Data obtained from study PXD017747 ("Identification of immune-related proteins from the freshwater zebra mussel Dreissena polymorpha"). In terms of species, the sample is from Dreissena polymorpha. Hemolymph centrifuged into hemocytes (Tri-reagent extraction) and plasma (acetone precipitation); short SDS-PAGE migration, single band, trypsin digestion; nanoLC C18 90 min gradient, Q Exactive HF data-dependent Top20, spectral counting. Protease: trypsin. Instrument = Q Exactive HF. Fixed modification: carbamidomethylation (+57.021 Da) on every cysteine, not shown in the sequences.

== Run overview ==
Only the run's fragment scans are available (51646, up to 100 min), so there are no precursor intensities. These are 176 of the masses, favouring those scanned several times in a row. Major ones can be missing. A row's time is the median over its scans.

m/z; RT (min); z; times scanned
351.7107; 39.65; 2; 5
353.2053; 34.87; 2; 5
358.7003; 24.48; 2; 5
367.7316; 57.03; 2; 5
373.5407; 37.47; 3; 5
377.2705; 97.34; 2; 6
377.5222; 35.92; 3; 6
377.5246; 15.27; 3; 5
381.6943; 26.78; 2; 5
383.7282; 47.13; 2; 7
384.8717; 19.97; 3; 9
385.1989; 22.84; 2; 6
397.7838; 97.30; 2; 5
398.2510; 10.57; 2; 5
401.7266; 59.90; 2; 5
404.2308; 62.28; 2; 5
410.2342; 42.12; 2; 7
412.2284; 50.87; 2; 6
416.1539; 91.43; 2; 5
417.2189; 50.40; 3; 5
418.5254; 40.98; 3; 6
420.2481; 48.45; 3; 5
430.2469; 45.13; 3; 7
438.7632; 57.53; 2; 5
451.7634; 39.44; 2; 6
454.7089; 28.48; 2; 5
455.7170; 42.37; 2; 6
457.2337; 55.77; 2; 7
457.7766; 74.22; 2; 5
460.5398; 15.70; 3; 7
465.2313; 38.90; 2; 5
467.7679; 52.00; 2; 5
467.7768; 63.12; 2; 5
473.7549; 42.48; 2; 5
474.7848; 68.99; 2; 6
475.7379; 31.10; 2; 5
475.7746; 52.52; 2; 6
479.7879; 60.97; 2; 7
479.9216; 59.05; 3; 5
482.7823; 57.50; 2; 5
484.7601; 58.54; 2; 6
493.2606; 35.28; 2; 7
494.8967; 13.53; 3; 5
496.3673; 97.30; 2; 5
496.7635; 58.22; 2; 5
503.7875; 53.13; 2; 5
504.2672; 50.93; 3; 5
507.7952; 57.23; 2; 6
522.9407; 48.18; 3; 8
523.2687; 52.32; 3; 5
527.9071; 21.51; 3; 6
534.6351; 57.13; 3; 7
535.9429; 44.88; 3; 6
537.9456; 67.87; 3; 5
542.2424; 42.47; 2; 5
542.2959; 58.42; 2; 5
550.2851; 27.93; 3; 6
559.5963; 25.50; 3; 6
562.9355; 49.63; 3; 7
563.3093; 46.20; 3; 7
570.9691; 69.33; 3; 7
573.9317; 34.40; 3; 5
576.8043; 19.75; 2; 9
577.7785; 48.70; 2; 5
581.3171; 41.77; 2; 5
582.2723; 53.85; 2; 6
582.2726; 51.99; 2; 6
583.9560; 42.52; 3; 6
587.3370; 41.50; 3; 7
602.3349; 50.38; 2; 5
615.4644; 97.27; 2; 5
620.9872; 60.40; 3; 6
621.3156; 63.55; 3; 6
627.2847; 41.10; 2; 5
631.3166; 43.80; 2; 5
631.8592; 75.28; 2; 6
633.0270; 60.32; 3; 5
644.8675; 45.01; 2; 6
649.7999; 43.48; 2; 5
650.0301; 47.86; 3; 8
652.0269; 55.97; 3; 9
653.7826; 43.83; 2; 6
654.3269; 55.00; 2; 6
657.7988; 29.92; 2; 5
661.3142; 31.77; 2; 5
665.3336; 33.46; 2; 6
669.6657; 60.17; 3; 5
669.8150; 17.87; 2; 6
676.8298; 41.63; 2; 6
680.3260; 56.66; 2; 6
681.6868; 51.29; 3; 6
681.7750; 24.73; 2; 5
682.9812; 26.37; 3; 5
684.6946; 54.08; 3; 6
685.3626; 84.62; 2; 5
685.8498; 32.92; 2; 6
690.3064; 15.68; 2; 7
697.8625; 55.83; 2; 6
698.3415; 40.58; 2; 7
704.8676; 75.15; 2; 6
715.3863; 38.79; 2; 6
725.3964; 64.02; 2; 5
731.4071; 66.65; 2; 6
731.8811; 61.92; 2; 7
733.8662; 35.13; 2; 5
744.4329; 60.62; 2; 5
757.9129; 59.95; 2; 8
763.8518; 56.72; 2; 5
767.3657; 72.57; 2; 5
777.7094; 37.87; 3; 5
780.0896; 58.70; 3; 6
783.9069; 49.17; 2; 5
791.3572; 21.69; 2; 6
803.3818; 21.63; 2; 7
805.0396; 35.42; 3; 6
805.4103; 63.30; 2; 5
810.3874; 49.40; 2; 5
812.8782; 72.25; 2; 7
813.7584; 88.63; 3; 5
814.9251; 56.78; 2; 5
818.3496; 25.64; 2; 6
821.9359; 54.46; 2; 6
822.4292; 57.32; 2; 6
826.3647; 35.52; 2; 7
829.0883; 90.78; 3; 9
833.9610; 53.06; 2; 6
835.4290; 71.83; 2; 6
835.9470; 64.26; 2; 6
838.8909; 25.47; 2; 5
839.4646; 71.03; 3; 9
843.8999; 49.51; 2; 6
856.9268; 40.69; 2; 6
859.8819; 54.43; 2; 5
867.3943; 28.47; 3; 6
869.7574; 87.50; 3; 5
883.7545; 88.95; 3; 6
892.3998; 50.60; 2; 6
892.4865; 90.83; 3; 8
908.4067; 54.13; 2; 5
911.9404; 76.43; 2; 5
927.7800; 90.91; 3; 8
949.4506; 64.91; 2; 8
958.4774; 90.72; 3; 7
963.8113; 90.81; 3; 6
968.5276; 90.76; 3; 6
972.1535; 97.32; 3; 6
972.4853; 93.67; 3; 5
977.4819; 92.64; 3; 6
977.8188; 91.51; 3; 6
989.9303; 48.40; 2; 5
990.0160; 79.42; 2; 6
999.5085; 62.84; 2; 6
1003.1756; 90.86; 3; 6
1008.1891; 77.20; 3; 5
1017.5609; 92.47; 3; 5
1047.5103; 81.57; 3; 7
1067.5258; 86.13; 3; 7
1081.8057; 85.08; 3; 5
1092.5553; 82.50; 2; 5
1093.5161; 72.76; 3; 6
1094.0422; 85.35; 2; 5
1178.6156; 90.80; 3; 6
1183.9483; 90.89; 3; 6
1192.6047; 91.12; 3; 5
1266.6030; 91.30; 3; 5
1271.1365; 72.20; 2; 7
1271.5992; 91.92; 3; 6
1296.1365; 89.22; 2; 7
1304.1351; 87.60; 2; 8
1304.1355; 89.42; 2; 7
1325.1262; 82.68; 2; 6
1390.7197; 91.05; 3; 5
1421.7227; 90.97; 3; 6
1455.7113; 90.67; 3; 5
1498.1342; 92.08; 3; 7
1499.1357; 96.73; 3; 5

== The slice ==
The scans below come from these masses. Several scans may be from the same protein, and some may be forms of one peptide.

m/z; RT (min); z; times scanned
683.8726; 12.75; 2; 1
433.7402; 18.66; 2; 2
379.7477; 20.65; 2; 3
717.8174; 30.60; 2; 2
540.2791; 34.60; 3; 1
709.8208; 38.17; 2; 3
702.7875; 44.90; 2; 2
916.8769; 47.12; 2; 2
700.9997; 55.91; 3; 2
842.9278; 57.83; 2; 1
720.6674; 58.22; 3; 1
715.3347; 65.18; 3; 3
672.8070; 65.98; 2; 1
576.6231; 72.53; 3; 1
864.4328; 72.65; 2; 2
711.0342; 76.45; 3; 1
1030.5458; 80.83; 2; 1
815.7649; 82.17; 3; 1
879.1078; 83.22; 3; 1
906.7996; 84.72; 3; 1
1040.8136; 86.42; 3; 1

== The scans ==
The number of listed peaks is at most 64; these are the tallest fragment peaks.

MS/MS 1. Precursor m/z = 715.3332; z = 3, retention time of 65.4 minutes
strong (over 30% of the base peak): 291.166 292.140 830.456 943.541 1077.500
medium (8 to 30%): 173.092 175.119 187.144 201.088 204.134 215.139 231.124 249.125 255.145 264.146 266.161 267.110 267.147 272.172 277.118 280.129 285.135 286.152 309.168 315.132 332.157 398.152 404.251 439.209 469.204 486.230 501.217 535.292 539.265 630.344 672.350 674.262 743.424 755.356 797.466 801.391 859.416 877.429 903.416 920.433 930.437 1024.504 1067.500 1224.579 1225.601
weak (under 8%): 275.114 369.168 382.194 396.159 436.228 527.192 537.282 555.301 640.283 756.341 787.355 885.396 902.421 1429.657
Candidates:
  [Carbamyl]-KHFETSFFFEEHMISGK, 65%
  K[Carbamyl]HFETSFFFEEHMISGK, 25%
Annotation (top candidate):
mz,ion
204.134,y2
291.166,y3
292.140,b2-NH3
309.168,b2
382.194,int HMI
398.152,int EHM
404.251,y4
439.209,b3-NH3
527.192,int EEHM
535.292,y5
672.350,y6
755.356,b6-H2O
756.341,b6-NH3
801.391,y7
902.421,b7-H2O
920.433,b7
930.437,y8
1067.500,b8
1077.500,y9
1224.579,y10

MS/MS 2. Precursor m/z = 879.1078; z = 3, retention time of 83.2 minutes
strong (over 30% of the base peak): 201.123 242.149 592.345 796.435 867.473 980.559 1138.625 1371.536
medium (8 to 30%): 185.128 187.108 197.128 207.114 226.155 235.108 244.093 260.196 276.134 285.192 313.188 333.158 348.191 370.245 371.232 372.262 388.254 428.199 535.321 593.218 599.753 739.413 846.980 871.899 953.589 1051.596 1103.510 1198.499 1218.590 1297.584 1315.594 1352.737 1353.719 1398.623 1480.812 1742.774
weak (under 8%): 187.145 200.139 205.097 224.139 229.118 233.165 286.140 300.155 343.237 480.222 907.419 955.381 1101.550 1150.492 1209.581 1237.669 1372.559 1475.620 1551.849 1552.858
Candidates:
  SIFSDQDQYAKDVSALAGFGFQLK, 99%
Annotation:
mz,ion
185.128,int AL
187.108,int VS
200.139,int AK
201.123,b2
205.097,int GF
207.114,int FS-CO
235.108,int FS
242.149,int QL
244.093,int DQ
260.196,y2
276.134,int FQ
313.188,int ALAG
333.158,int GFQ
348.191,b3
370.245,y3-H2O
371.232,y3-NH3
388.254,y3
480.222,int FGFQ
535.321,y4
592.345,y5
739.413,y6
796.435,y7
867.473,y8
980.559,y9
1051.596,y10
1138.625,y11
1209.581,y22-NH3(2+)
1352.737,y13
1398.623,b12
1480.812,y14
1551.849,y15
1552.858,y15 M+1

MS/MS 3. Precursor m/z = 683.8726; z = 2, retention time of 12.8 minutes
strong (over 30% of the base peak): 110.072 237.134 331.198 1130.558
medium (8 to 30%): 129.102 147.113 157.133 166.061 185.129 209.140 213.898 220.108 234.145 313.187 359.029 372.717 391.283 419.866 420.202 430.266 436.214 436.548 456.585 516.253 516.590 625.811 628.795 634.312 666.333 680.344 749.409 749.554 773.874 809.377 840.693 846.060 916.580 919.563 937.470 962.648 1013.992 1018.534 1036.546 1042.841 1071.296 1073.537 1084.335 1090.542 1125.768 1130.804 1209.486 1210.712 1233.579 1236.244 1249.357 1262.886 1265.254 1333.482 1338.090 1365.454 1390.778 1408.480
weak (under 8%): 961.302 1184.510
Candidates:
  LAETHQEKVPSK, 99%
Annotation:
mz,ion
110.072,immonium H
129.102,y1-H2O
147.113,y1
157.133,a2
185.129,b2
234.145,y2
313.187,y3-H2O
331.198,y3
430.266,y4
680.344,b6
809.377,b7
937.470,b8
1018.534,b9-H2O
1036.546,b9

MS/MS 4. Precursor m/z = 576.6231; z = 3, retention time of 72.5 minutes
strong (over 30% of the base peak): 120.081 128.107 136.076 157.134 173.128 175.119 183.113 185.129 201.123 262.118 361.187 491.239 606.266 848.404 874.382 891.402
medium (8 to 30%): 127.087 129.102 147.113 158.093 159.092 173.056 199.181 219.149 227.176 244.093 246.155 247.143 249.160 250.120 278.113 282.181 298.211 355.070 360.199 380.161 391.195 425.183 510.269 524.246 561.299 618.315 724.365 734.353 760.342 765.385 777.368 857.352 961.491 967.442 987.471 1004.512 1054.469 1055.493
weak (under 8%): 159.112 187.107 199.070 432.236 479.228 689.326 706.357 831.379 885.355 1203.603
Candidates:
  VTVFNYINK[Carbamyl]DMNAR, 90%
Annotation:
mz,ion
120.081,immonium F
136.076,immonium Y
158.093,y1-NH3
173.128,a2
175.119,y1
183.113,b2-H2O
201.123,b2
219.149,int VF-CO
246.155,y2
247.143,int VF
250.120,int NY-CO
262.118,int FN
278.113,int NY
282.181,b3-H2O
360.199,y3
361.187,int VFN
391.195,int NYI
425.183,int FNY
491.239,y4
524.246,int VFNY
561.299,b5
606.266,y5
706.357,b6-H2O
724.365,b6
760.342,y6-NH3
777.368,y6
874.382,y7-NH3
891.402,y7
987.471,y8-NH3

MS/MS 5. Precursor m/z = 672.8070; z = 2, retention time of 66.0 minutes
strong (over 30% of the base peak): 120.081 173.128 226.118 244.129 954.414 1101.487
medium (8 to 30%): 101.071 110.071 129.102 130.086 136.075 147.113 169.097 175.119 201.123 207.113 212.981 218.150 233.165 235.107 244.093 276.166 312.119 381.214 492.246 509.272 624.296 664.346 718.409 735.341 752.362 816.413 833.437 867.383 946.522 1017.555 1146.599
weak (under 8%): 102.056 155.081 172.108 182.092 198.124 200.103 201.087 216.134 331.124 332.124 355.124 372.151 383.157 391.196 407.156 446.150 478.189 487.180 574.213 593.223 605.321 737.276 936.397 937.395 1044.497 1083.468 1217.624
Candidates:
  [Carbamyl]-SIFSDQDQYAK, 85%
  something else, 15%
Annotation:
mz,ion
101.071,immonium Q
120.081,immonium F
129.102,y1-H2O
130.086,y1-NH3
136.075,immonium Y
147.113,y1
201.123,y2-NH3
207.113,int FS-CO
216.134,a2
218.150,y2
226.118,b2-H2O
235.107,int FS
244.093,int DQ
244.129,b2
331.124,int SDQ
372.151,int QDQ
381.214,y3
391.196,b3
407.156,int DQY
446.150,int SDQD
487.180,int DQDQ
492.246,y4-NH3
509.272,y4
624.296,y5
752.362,y6
867.383,y7
936.397,y8-H2O
937.395,y8-NH3
954.414,y8
1083.468,y9-H2O
1101.487,y9

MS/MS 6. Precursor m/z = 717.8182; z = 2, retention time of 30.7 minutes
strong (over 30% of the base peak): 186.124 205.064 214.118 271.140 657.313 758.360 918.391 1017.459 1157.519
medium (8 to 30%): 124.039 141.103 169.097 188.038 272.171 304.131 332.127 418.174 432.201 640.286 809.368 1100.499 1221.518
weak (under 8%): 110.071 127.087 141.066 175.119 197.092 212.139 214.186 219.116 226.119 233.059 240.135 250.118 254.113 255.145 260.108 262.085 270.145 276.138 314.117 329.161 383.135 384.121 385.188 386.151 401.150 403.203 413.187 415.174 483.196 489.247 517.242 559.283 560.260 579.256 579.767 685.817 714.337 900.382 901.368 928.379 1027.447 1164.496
Candidates:
  NVGM[Oxidation]VCTPQCPR, 99%
Annotation:
mz,ion
175.119,y1
186.124,a2
197.092,b2-NH3
205.064,int GM[Oxidation]
214.118,b2
226.119,int PQ
254.113,b3-NH3
255.145,y2-NH3
260.108,int VC
262.085,int CT
271.140,b3
272.171,y2
304.131,int VGM[Oxidation]
386.151,int PQC
401.150,b4-NH3
403.203,int VGM[Oxidation]V
415.174,y3-NH3
418.174,b4
432.201,y3
489.247,a5
517.242,b5
560.260,y4
640.286,y5-NH3
657.313,y5
685.817,precursor-CH4SO(2+)
758.360,y6
900.382,y7-H2O
901.368,y7-NH3
918.391,y7
1017.459,y8
1100.499,y9-CH4SO
1157.519,y10-CH4SO
1164.496,y9
1221.518,y10

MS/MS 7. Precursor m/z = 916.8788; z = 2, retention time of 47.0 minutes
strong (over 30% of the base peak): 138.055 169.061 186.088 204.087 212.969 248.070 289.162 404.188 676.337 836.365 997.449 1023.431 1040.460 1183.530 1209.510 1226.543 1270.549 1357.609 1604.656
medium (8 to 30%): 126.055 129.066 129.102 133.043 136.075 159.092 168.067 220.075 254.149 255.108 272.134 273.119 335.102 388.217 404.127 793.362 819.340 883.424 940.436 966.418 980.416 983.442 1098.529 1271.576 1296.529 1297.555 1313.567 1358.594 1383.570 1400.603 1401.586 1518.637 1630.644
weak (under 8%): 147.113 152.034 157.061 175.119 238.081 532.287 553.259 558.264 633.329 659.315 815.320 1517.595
Candidates:
  GQSCSSWGFCTK[Carbamyl]DRN, 85%
  something else, 15%
Annotation:
mz,ion
133.043,immonium C(cam)
159.092,immonium W
169.061,b2-NH3
186.088,b2
220.075,int SC-CO
248.070,int SC
255.108,b3-H2O
272.134,y2-NH3
273.119,b3
289.162,y2
335.102,int SCS
404.188,y3
558.264,y4-NH3
659.315,y5-NH3
676.337,y5
815.320,y13-H2O(2+)
819.340,y6-NH3
836.365,y6
966.418,y7-NH3
983.442,y7
1023.431,y8-NH3
1040.460,y8
1209.510,y9-NH3
1226.543,y9
1296.529,y10-NH3
1313.567,y10
1383.570,y11-NH3
1400.603,y11
1630.644,y13-NH3

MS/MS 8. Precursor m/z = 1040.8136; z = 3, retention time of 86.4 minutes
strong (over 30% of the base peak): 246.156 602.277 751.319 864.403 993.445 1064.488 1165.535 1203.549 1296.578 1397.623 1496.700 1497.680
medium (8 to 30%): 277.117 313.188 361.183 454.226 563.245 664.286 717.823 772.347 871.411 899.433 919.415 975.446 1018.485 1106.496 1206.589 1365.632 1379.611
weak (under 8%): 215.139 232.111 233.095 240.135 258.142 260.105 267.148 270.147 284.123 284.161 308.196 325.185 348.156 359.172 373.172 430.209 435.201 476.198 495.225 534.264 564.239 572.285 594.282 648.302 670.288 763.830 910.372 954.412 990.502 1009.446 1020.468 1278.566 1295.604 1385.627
Candidates:
  VPSKCPMAFFEACVVTMTAELSTSDDAR, 99%
Annotation:
mz,ion
232.111,int CV-CO
233.095,int TM
246.156,y2
260.105,int CV
277.117,int FE
284.161,b3
313.188,int PSK
348.156,int FEA
359.172,int CVV
361.183,y3
430.209,int ACVV
495.225,int AFFE
563.245,y5
572.285,b5
664.286,y6
751.319,y7
864.403,y8
871.411,b8
975.446,y9-H2O
993.445,y9
1018.485,b9
1020.468,b18-NH3(2+)
1064.488,y10
1165.535,b10
1278.566,y12-H2O
1296.578,y12
1365.632,b12
1379.611,y13-H2O
1397.623,y13
1496.700,y14

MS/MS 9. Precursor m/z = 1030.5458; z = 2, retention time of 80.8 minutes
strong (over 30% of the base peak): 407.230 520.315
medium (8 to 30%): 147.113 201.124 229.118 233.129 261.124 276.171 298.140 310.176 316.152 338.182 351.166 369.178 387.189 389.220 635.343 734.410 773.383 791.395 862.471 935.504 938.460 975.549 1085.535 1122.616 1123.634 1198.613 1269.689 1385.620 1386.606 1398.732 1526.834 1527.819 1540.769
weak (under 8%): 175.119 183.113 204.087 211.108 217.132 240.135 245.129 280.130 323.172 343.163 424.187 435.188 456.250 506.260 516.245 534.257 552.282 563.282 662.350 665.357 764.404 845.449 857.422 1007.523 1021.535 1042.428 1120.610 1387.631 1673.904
Candidates:
  EVSAFKEFFIQVDLPYK, 99%
Annotation:
mz,ion
147.113,y1
201.124,a2
211.108,b2-H2O
229.118,b2
233.129,int PY-CO
261.124,int PY
276.171,int FK
298.140,b3-H2O
310.176,y2
316.152,b3
343.163,int QVD
369.178,b4-H2O
387.189,b4
389.220,y3-H2O
407.230,y3
424.187,int EFF
506.260,a5
516.245,b5-H2O
520.315,y4
534.257,b5
552.282,int FKEF
635.343,y5
662.350,b6
734.410,y6
773.383,b7-H2O
791.395,b7
845.449,y7-NH3
862.471,y7
938.460,b8
975.549,y8
1021.535,precursor-H2O(2+)
1085.535,b9
1122.616,y9
1198.613,b10
1269.689,y10
1398.732,y11
1526.834,y12
1540.769,b13
1673.904,y13

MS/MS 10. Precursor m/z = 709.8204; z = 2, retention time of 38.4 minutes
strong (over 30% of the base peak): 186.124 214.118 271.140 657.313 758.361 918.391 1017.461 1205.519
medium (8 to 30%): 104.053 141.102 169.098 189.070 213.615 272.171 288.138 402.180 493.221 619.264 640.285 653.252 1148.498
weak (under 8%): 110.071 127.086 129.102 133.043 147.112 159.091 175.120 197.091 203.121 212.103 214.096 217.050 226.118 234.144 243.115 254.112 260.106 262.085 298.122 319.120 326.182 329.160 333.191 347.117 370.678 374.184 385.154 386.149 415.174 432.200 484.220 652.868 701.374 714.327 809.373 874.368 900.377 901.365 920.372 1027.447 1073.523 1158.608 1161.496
Compared with scan 6, the neutral mass is about 16.00 Da lighter. The peaks in common include scan 6's b3, y1, y2, y3, y5, y6, y7 and y8. Shifted by that mass: scan 6's b4 to 402.180, y9 to 1148.498, y10 to 1205.519.
Candidates:
  NVGMVCTPQCPR, 99%
Annotation:
mz,ion
104.053,immonium M
133.043,immonium C(cam)
175.120,y1
186.124,a2
189.070,int GM
197.091,b2-NH3
214.118,b2
226.118,int PQ
254.112,b3-NH3
260.106,int VC
262.085,int CT
271.140,b3
272.171,y2
288.138,int VGM
370.678,y6-H2O(2+)
374.184,a4
385.154,b4-NH3
386.149,int PQC
402.180,b4
415.174,y3-NH3
432.200,y3
484.220,b5-NH3
640.285,y5-NH3
657.313,y5
758.361,y6
900.377,y7-H2O
901.365,y7-NH3
918.391,y7
1017.461,y8
1148.498,y9
1205.519,y10

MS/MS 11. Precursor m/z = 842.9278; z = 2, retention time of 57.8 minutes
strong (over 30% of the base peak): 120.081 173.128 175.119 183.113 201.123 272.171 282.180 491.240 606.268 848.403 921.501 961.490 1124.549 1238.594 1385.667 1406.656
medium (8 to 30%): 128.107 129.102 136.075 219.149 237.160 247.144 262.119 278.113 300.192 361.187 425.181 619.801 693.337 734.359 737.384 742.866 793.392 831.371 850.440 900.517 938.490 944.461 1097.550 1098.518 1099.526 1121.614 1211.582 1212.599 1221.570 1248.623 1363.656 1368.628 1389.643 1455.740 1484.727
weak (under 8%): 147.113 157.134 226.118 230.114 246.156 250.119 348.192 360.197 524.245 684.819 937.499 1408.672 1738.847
Against scan 4, the neutral mass is about 43.01 Da lighter. Recurring here: that scan's b2, y1, y2, y3, y4 and y5. Shifted by that mass: scan 4's y6 to 734.359, y7 to 848.403.
Candidates:
  VTVFNYINKDMNAR, 99%
Annotation:
mz,ion
120.081,immonium F
136.075,immonium Y
173.128,a2
175.119,y1
183.113,b2-H2O
201.123,b2
219.149,int VF-CO
246.156,y2
247.144,int VF
250.119,int NY-CO
262.119,int FN
278.113,int NY
282.180,b3-H2O
300.192,b3
348.192,int TVF
360.197,y3
361.187,int VFN
425.181,int FNY
491.240,y4
606.268,y5
619.801,y10(2+)
684.819,y11-NH3(2+)
693.337,y11(2+)
734.359,y6
742.866,y12(2+)
793.392,y13(2+)
831.371,y7-NH3
848.403,y7
944.461,y8-NH3
961.490,y8
1124.549,y9
1221.570,y10-NH3
1238.594,y10
1368.628,y11-NH3
1385.667,y11
1484.727,y12

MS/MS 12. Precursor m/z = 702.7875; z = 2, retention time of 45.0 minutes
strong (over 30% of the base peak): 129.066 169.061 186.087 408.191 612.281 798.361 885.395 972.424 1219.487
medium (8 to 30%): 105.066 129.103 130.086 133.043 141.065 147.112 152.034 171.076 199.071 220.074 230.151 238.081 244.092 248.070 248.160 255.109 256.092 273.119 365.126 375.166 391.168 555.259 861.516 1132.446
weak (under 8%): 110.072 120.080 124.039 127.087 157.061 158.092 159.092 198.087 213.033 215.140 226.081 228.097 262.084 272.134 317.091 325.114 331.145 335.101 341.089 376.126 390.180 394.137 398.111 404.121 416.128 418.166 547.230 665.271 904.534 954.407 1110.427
Relative to scan 7, the neutral mass is about 428.18 Da lighter. Recurring here: scan 7's b2 and b3. Shifted by that mass: scan 7's y5 to 248.160 (y2 here), y6 to 408.191 (y3 here), y7 to 555.259 (y4 here), y8 to 612.281 (y5 here), y9 to 798.361 (y6 here).
Candidates:
  GQSCSSWGFCTK, 99%
Annotation:
mz,ion
120.080,immonium F
129.103,y1-H2O
130.086,y1-NH3
133.043,immonium C(cam)
147.112,y1
158.092,a2
159.092,immonium W
169.061,b2-NH3
186.087,b2
220.074,int SC-CO
230.151,y2-H2O
248.070,int SC
248.160,y2
255.109,b3-H2O
256.092,b3-NH3
262.084,int CT
273.119,b3
317.091,int SCS-H2O
335.101,int SCS
365.126,int GFC
376.126,int QSC
390.180,y3-H2O
391.168,y3-NH3
408.191,y3
416.128,b4-NH3
555.259,y4
612.281,y5
665.271,y11-H2O(2+)
798.361,y6
885.395,y7
954.407,y8-H2O
972.424,y8
1132.446,y9
1219.487,y10

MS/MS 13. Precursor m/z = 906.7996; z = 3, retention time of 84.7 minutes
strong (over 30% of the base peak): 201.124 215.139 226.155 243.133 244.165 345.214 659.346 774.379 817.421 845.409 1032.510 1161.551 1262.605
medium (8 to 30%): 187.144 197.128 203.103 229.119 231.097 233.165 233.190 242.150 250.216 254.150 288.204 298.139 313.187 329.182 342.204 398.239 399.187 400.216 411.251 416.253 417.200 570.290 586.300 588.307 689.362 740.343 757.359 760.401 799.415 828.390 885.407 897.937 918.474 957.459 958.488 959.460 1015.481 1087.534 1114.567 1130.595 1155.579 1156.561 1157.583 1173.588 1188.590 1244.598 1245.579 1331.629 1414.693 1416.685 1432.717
Candidates:
  DSITK[Carbamyl]WSIQAIGITENTGACIATPK, 45%
  DSITK[Carbamyl]WSLQAIGITENTGACIATPK, 45%
Annotation (top candidate):
mz,ion
187.144,int IT-CO
197.128,int IT-H2O
201.124,int SI
203.103,int TE-CO
215.139,int IT
226.155,y2-H2O
231.097,int TE
242.150,int IQ
244.165,y2
298.139,b3-H2O
313.187,int IQA
329.182,int SIQ
345.214,y3
398.239,y4-H2O
399.187,b4-H2O
400.216,y8-H2O(2+)
416.253,y4
417.200,b4
570.290,b5-H2O
588.307,b5
689.362,y6
757.359,b6-NH3
760.401,y7
774.379,b6
799.415,y8-H2O
817.421,y8
918.474,y9
957.459,b8-NH3
1015.481,y10-NH3
1032.510,y10
1155.579,b10-H2O
1156.561,b10-NH3
1161.551,y11
1173.588,b10
1244.598,y12-H2O
1245.579,y12-NH3
1262.605,y12
1414.693,y14-H2O
1432.717,y14

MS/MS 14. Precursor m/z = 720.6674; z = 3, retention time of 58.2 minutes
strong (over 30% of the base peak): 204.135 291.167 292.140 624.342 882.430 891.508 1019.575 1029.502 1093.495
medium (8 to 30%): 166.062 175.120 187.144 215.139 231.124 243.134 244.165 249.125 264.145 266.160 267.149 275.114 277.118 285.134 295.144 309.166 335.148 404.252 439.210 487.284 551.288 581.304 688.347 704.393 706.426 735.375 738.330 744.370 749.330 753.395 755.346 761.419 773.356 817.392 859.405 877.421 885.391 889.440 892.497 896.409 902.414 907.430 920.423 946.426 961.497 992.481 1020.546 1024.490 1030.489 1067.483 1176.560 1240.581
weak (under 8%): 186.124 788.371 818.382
Candidates:
  [Carbamyl]-KHFETSFFFEEHM[Oxidation]ISGK, 55%
  K[Carbamyl]HFETSFFFEEHM[Oxidation]ISGK, 35%
Annotation (top candidate):
mz,ion
186.124,y2-H2O
204.135,y2
291.167,y3
292.140,b2-NH3
309.166,b2
335.148,b5-NH3(2+)
404.252,y4
439.210,b3-NH3
551.288,y5
688.347,y6
755.346,b6-H2O
773.356,b6
788.371,y13(2+)
817.392,y7
882.430,y8-CH4SO
902.414,b7-H2O
920.423,b7
946.426,y8
1029.502,y9-CH4SO
1067.483,b8
1093.495,y9
1240.581,y10

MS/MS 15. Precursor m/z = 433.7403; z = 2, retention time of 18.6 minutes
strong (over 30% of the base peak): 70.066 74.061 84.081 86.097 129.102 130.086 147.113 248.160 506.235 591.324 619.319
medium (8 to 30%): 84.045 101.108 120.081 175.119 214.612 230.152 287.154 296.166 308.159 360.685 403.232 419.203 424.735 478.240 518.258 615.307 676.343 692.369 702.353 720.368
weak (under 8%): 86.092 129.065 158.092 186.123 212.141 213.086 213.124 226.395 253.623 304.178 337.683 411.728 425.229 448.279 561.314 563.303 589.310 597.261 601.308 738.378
Candidates:
  FRDSITK, 95%
Annotation:
mz,ion
74.061,immonium T
84.081,immonium K-NH3
86.097,immonium L/I
101.108,immonium K
120.081,immonium F
129.102,y1-H2O
130.086,y1-NH3
147.113,y1
230.152,y2-H2O
248.160,y2
253.623,b4(2+)
287.154,b2-NH3
304.178,b2
360.685,b6(2+)
419.203,b3
424.735,precursor-H2O(2+)
425.229,precursor-NH3(2+)
448.279,y4
478.240,a4
506.235,b4
563.303,y5
591.324,a5
601.308,b5-H2O
619.319,b5
692.369,a6
702.353,b6-H2O
720.368,b6

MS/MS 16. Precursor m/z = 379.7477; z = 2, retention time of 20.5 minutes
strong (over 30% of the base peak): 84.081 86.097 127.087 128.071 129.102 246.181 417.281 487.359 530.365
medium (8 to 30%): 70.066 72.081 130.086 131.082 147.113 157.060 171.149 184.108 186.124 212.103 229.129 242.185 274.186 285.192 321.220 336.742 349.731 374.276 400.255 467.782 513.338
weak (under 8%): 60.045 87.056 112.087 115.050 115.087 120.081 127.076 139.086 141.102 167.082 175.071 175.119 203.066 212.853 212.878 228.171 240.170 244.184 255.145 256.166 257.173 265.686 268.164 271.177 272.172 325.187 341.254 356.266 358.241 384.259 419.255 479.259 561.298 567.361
Candidates: unassigned

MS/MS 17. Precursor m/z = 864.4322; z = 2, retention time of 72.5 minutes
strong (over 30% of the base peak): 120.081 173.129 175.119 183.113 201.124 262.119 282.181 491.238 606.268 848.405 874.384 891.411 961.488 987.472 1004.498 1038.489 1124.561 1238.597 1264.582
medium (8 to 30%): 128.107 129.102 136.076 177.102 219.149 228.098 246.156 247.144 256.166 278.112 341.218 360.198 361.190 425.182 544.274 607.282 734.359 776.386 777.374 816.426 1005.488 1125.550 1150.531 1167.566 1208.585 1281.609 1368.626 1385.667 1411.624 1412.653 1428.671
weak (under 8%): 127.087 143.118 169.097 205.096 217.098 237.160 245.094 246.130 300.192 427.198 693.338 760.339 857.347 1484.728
The same neutral mass as scan 4, in a different charge state and at about the same time. Recurring here: scan 4's b2, y1, y2, y3, y4, y5, y6 and y7.
Candidates:
  VTVFNYINK[Carbamyl]DMNAR, 90%
Annotation:
mz,ion
120.081,immonium F
136.076,immonium Y
173.129,a2
175.119,y1
183.113,b2-H2O
201.124,b2
219.149,int VF-CO
246.156,y2
247.144,int VF
262.119,int FN
278.112,int NY
282.181,b3-H2O
300.192,b3
360.198,y3
361.190,int VFN
425.182,int FNY
491.238,y4
544.274,b5-NH3
606.268,y5
760.339,y6-NH3
777.374,y6
874.384,y7-NH3
891.411,y7
987.472,y8-NH3
1004.498,y8
1150.531,y9-NH3
1167.566,y9
1264.582,y10-NH3
1281.609,y10
1428.671,y11

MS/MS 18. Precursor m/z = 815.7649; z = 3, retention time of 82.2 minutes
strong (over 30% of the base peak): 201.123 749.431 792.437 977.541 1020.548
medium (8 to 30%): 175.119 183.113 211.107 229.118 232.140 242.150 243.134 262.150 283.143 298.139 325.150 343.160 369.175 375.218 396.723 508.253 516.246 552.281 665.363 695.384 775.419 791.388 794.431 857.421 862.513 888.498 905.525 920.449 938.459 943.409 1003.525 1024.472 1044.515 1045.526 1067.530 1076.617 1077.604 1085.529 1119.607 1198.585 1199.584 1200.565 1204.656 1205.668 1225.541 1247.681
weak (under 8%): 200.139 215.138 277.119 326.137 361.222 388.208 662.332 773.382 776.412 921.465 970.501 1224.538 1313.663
Against scan 9, the neutral mass is about 385.20 Da heavier. Shared peaks include that scan's b2, b7, b8 and b9. Moved by the same mass: scan 9's y2 to 695.384 (y5 here), y3 to 792.437 (y6 here), y4 to 905.525 (y7 here), y5 to 1020.548 (y8 here), y6 to 1119.607 (y9 here).
Candidates:
  EVSAFKEFFIQVDLPYK[Carbamyl]VSR, 90%
Annotation:
mz,ion
175.119,y1
201.123,a2
211.107,b2-H2O
229.118,b2
242.150,int IQ
262.150,y2
277.119,int EF
298.139,b3-H2O
343.160,int QVD
361.222,y3
369.175,b4-H2O
388.208,y6-NH3(2+)
396.723,y6(2+)
516.246,b5-H2O
552.281,int FKEF
695.384,y5
773.382,b7-H2O
775.419,y6-NH3
791.388,b7
792.437,y6
888.498,y7-NH3
905.525,y7
920.449,b8-H2O
938.459,b8
1003.525,y8-NH3
1020.548,y8
1067.530,b9-H2O
1085.529,b9
1119.607,y9
1247.681,y10

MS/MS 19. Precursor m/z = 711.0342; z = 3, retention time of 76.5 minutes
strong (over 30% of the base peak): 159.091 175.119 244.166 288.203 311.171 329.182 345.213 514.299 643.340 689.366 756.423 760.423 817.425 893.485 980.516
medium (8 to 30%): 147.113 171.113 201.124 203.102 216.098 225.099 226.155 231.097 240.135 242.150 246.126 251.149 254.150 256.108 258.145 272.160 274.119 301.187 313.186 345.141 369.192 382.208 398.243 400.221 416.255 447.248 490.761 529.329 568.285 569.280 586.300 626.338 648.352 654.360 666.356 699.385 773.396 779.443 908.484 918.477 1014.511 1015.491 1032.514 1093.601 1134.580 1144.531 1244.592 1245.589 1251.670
Candidates:
  WSIQAIGITENTGACIATPK, 50%
  WSLQAIGITENTGACIATPK, 50%
Annotation (top candidate):
mz,ion
147.113,y1
159.091,immonium W
226.155,y2-H2O
242.150,int AIG
244.166,y2
246.126,a2
254.150,int GIT-H2O
256.108,b2-H2O
272.160,int GIT
274.119,b2
311.171,int SIQ-H2O
313.186,int IQA
329.182,int SIQ
345.141,int TEN
345.213,y3
369.192,b3-H2O
398.243,y4-H2O
400.221,int SIQA
416.255,y4
529.329,y5
568.285,b5-H2O
586.300,b5
689.366,y6
699.385,b6
773.396,y15(2+)
817.425,y8
918.477,y9
1014.511,y10-H2O
1015.491,y10-NH3
1032.514,y10
1144.531,y11-NH3
1244.592,y12-H2O
1245.589,y12-NH3

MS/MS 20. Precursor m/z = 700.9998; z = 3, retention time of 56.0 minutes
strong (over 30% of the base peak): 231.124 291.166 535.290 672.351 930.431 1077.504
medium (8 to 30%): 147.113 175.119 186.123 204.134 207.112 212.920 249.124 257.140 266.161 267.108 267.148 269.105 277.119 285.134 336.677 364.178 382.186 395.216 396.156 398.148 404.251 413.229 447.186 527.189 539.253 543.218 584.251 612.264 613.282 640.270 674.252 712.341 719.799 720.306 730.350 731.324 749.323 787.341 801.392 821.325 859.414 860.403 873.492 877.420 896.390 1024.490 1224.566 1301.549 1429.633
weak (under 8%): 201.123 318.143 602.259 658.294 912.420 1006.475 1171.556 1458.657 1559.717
Candidates:
  KHFETSFFFEEHMISGK, 99%
Annotation:
mz,ion
147.113,y1
186.123,y2-H2O
201.123,int IS
204.134,y2
249.124,int FE-CO
257.140,int HF-CO
266.161,b2
267.108,int EH
269.105,int HM
277.119,int FE
285.134,int HF
291.166,y3
336.677,y6(2+)
395.216,b3-H2O
398.148,int EHM
404.251,y4
413.229,b3
527.189,int EEHM
535.290,y5
539.253,y9(2+)
543.218,int FEEH
672.351,y6
712.341,b6-H2O
730.350,b6
801.392,y7
859.414,b7-H2O
877.420,b7
912.420,y8-H2O
930.431,y8
1006.475,b8-H2O
1024.490,b8
1077.504,y9
1171.556,b9
1224.566,y10
1429.633,b11
1458.657,y12
1559.717,y13

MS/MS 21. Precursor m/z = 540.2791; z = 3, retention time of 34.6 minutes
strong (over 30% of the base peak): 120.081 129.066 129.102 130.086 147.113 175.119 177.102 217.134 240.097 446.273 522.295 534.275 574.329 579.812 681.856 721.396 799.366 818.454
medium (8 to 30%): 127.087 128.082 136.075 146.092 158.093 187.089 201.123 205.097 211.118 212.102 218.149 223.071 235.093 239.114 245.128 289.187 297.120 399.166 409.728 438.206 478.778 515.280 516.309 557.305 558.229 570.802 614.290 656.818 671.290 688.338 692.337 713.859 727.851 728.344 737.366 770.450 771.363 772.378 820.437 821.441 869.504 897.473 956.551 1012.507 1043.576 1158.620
Candidates: no reliable match

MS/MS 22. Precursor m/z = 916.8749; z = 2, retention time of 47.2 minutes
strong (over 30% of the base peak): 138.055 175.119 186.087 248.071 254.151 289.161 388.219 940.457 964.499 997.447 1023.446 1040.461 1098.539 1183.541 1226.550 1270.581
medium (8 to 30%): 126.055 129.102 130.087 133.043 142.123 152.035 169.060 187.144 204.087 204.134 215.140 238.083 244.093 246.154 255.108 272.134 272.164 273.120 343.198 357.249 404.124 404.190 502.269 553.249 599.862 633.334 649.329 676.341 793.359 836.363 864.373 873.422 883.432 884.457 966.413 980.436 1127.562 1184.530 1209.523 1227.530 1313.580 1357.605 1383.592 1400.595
The same precursor as scan 7 and at about the same time. Shared peaks include that scan's y2, y3, y5, y6, y8, y9, y10 and y11.
Candidates:
  GQSCSSWGFCTK[Carbamyl]DRN, 85%
  something else, 15%
Annotation:
mz,ion
133.043,immonium C(cam)
169.060,b2-NH3
186.087,b2
255.108,b3-H2O
272.134,y2-NH3
273.120,b3
289.161,y2
404.190,y3
676.341,y5
836.363,y6
966.413,y7-NH3
1023.446,y8-NH3
1040.461,y8
1209.523,y9-NH3
1226.550,y9
1313.580,y10
1383.592,y11-NH3
1400.595,y11

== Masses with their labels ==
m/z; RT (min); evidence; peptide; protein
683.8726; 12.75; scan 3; LAETHQEKVPSK; Uncharacterized protein (A0A9D4I8P9)
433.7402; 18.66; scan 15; FRDSITK; Uncharacterized protein (A0A9D4I8P9)
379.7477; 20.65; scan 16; unassigned; -
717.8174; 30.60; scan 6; NVGM[Oxidation]VCTPQCPR; Uncharacterized protein (A0A9D4L074)
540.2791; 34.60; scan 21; unassigned; -
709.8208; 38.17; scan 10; NVGMVCTPQCPR; Uncharacterized protein (A0A9D4L074)
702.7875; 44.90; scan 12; GQSCSSWGFCTK; Uncharacterized protein (A0A9D4L074)
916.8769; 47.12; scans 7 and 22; GQSCSSWGFCTK[Carbamyl]DRN; Uncharacterized protein (A0A9D4L074)
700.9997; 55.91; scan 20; KHFETSFFFEEHMISGK; Uncharacterized protein (A0A9D4I8P9)
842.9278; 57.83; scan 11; VTVFNYINKDMNAR; Uncharacterized protein (A0A9D4I8P9)
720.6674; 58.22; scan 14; [Carbamyl]-KHFETSFFFEEHM[Oxidation]ISGK (site uncertain); Uncharacterized protein (A0A9D4I8P9)
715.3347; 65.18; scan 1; [Carbamyl]-KHFETSFFFEEHMISGK (site uncertain); Uncharacterized protein (A0A9D4I8P9)
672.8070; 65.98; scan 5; [Carbamyl]-SIFSDQDQYAK; Uncharacterized protein (A0A9D4I8P9)
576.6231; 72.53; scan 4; VTVFNYINK[Carbamyl]DMNAR; Uncharacterized protein (A0A9D4I8P9)
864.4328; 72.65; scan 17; VTVFNYINK[Carbamyl]DMNAR; Uncharacterized protein (A0A9D4I8P9)
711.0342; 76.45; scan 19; WSIQAIGITENTGACIATPK (I or L uncertain); Uncharacterized protein (A0A9D4I8P9)
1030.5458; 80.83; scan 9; EVSAFKEFFIQVDLPYK; Uncharacterized protein (A0A9D4I8P9)
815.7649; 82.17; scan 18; EVSAFKEFFIQVDLPYK[Carbamyl]VSR; Uncharacterized protein (A0A9D4I8P9)
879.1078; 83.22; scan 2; SIFSDQDQYAKDVSALAGFGFQLK; Uncharacterized protein (A0A9D4I8P9)
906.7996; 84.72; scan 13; DSITK[Carbamyl]WSIQAIGITENTGACIATPK (I or L uncertain); Uncharacterized protein (A0A9D4I8P9)
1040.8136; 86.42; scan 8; VPSKCPMAFFEACVVTMTAELSTSDDAR; Uncharacterized protein (A0A9D4I8P9)

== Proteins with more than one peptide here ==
- Scans 1, 2, 3, 4, 5, 8, 9, 11, 13, 14, 15, 17, 18, 19 and 20: 11 peptides of Uncharacterized protein (DPMN_187041, A0A9D4I8P9). These scans cover residues 710-745, 748-771, 774-790, 798-844 and 852-865 of its 896 residues.
- Scans 6, 7, 10, 12 and 22: 3 peptides of Uncharacterized protein (DPMN_091825, A0A9D4L074). These scans cover residues 60-86 of its 86 residues.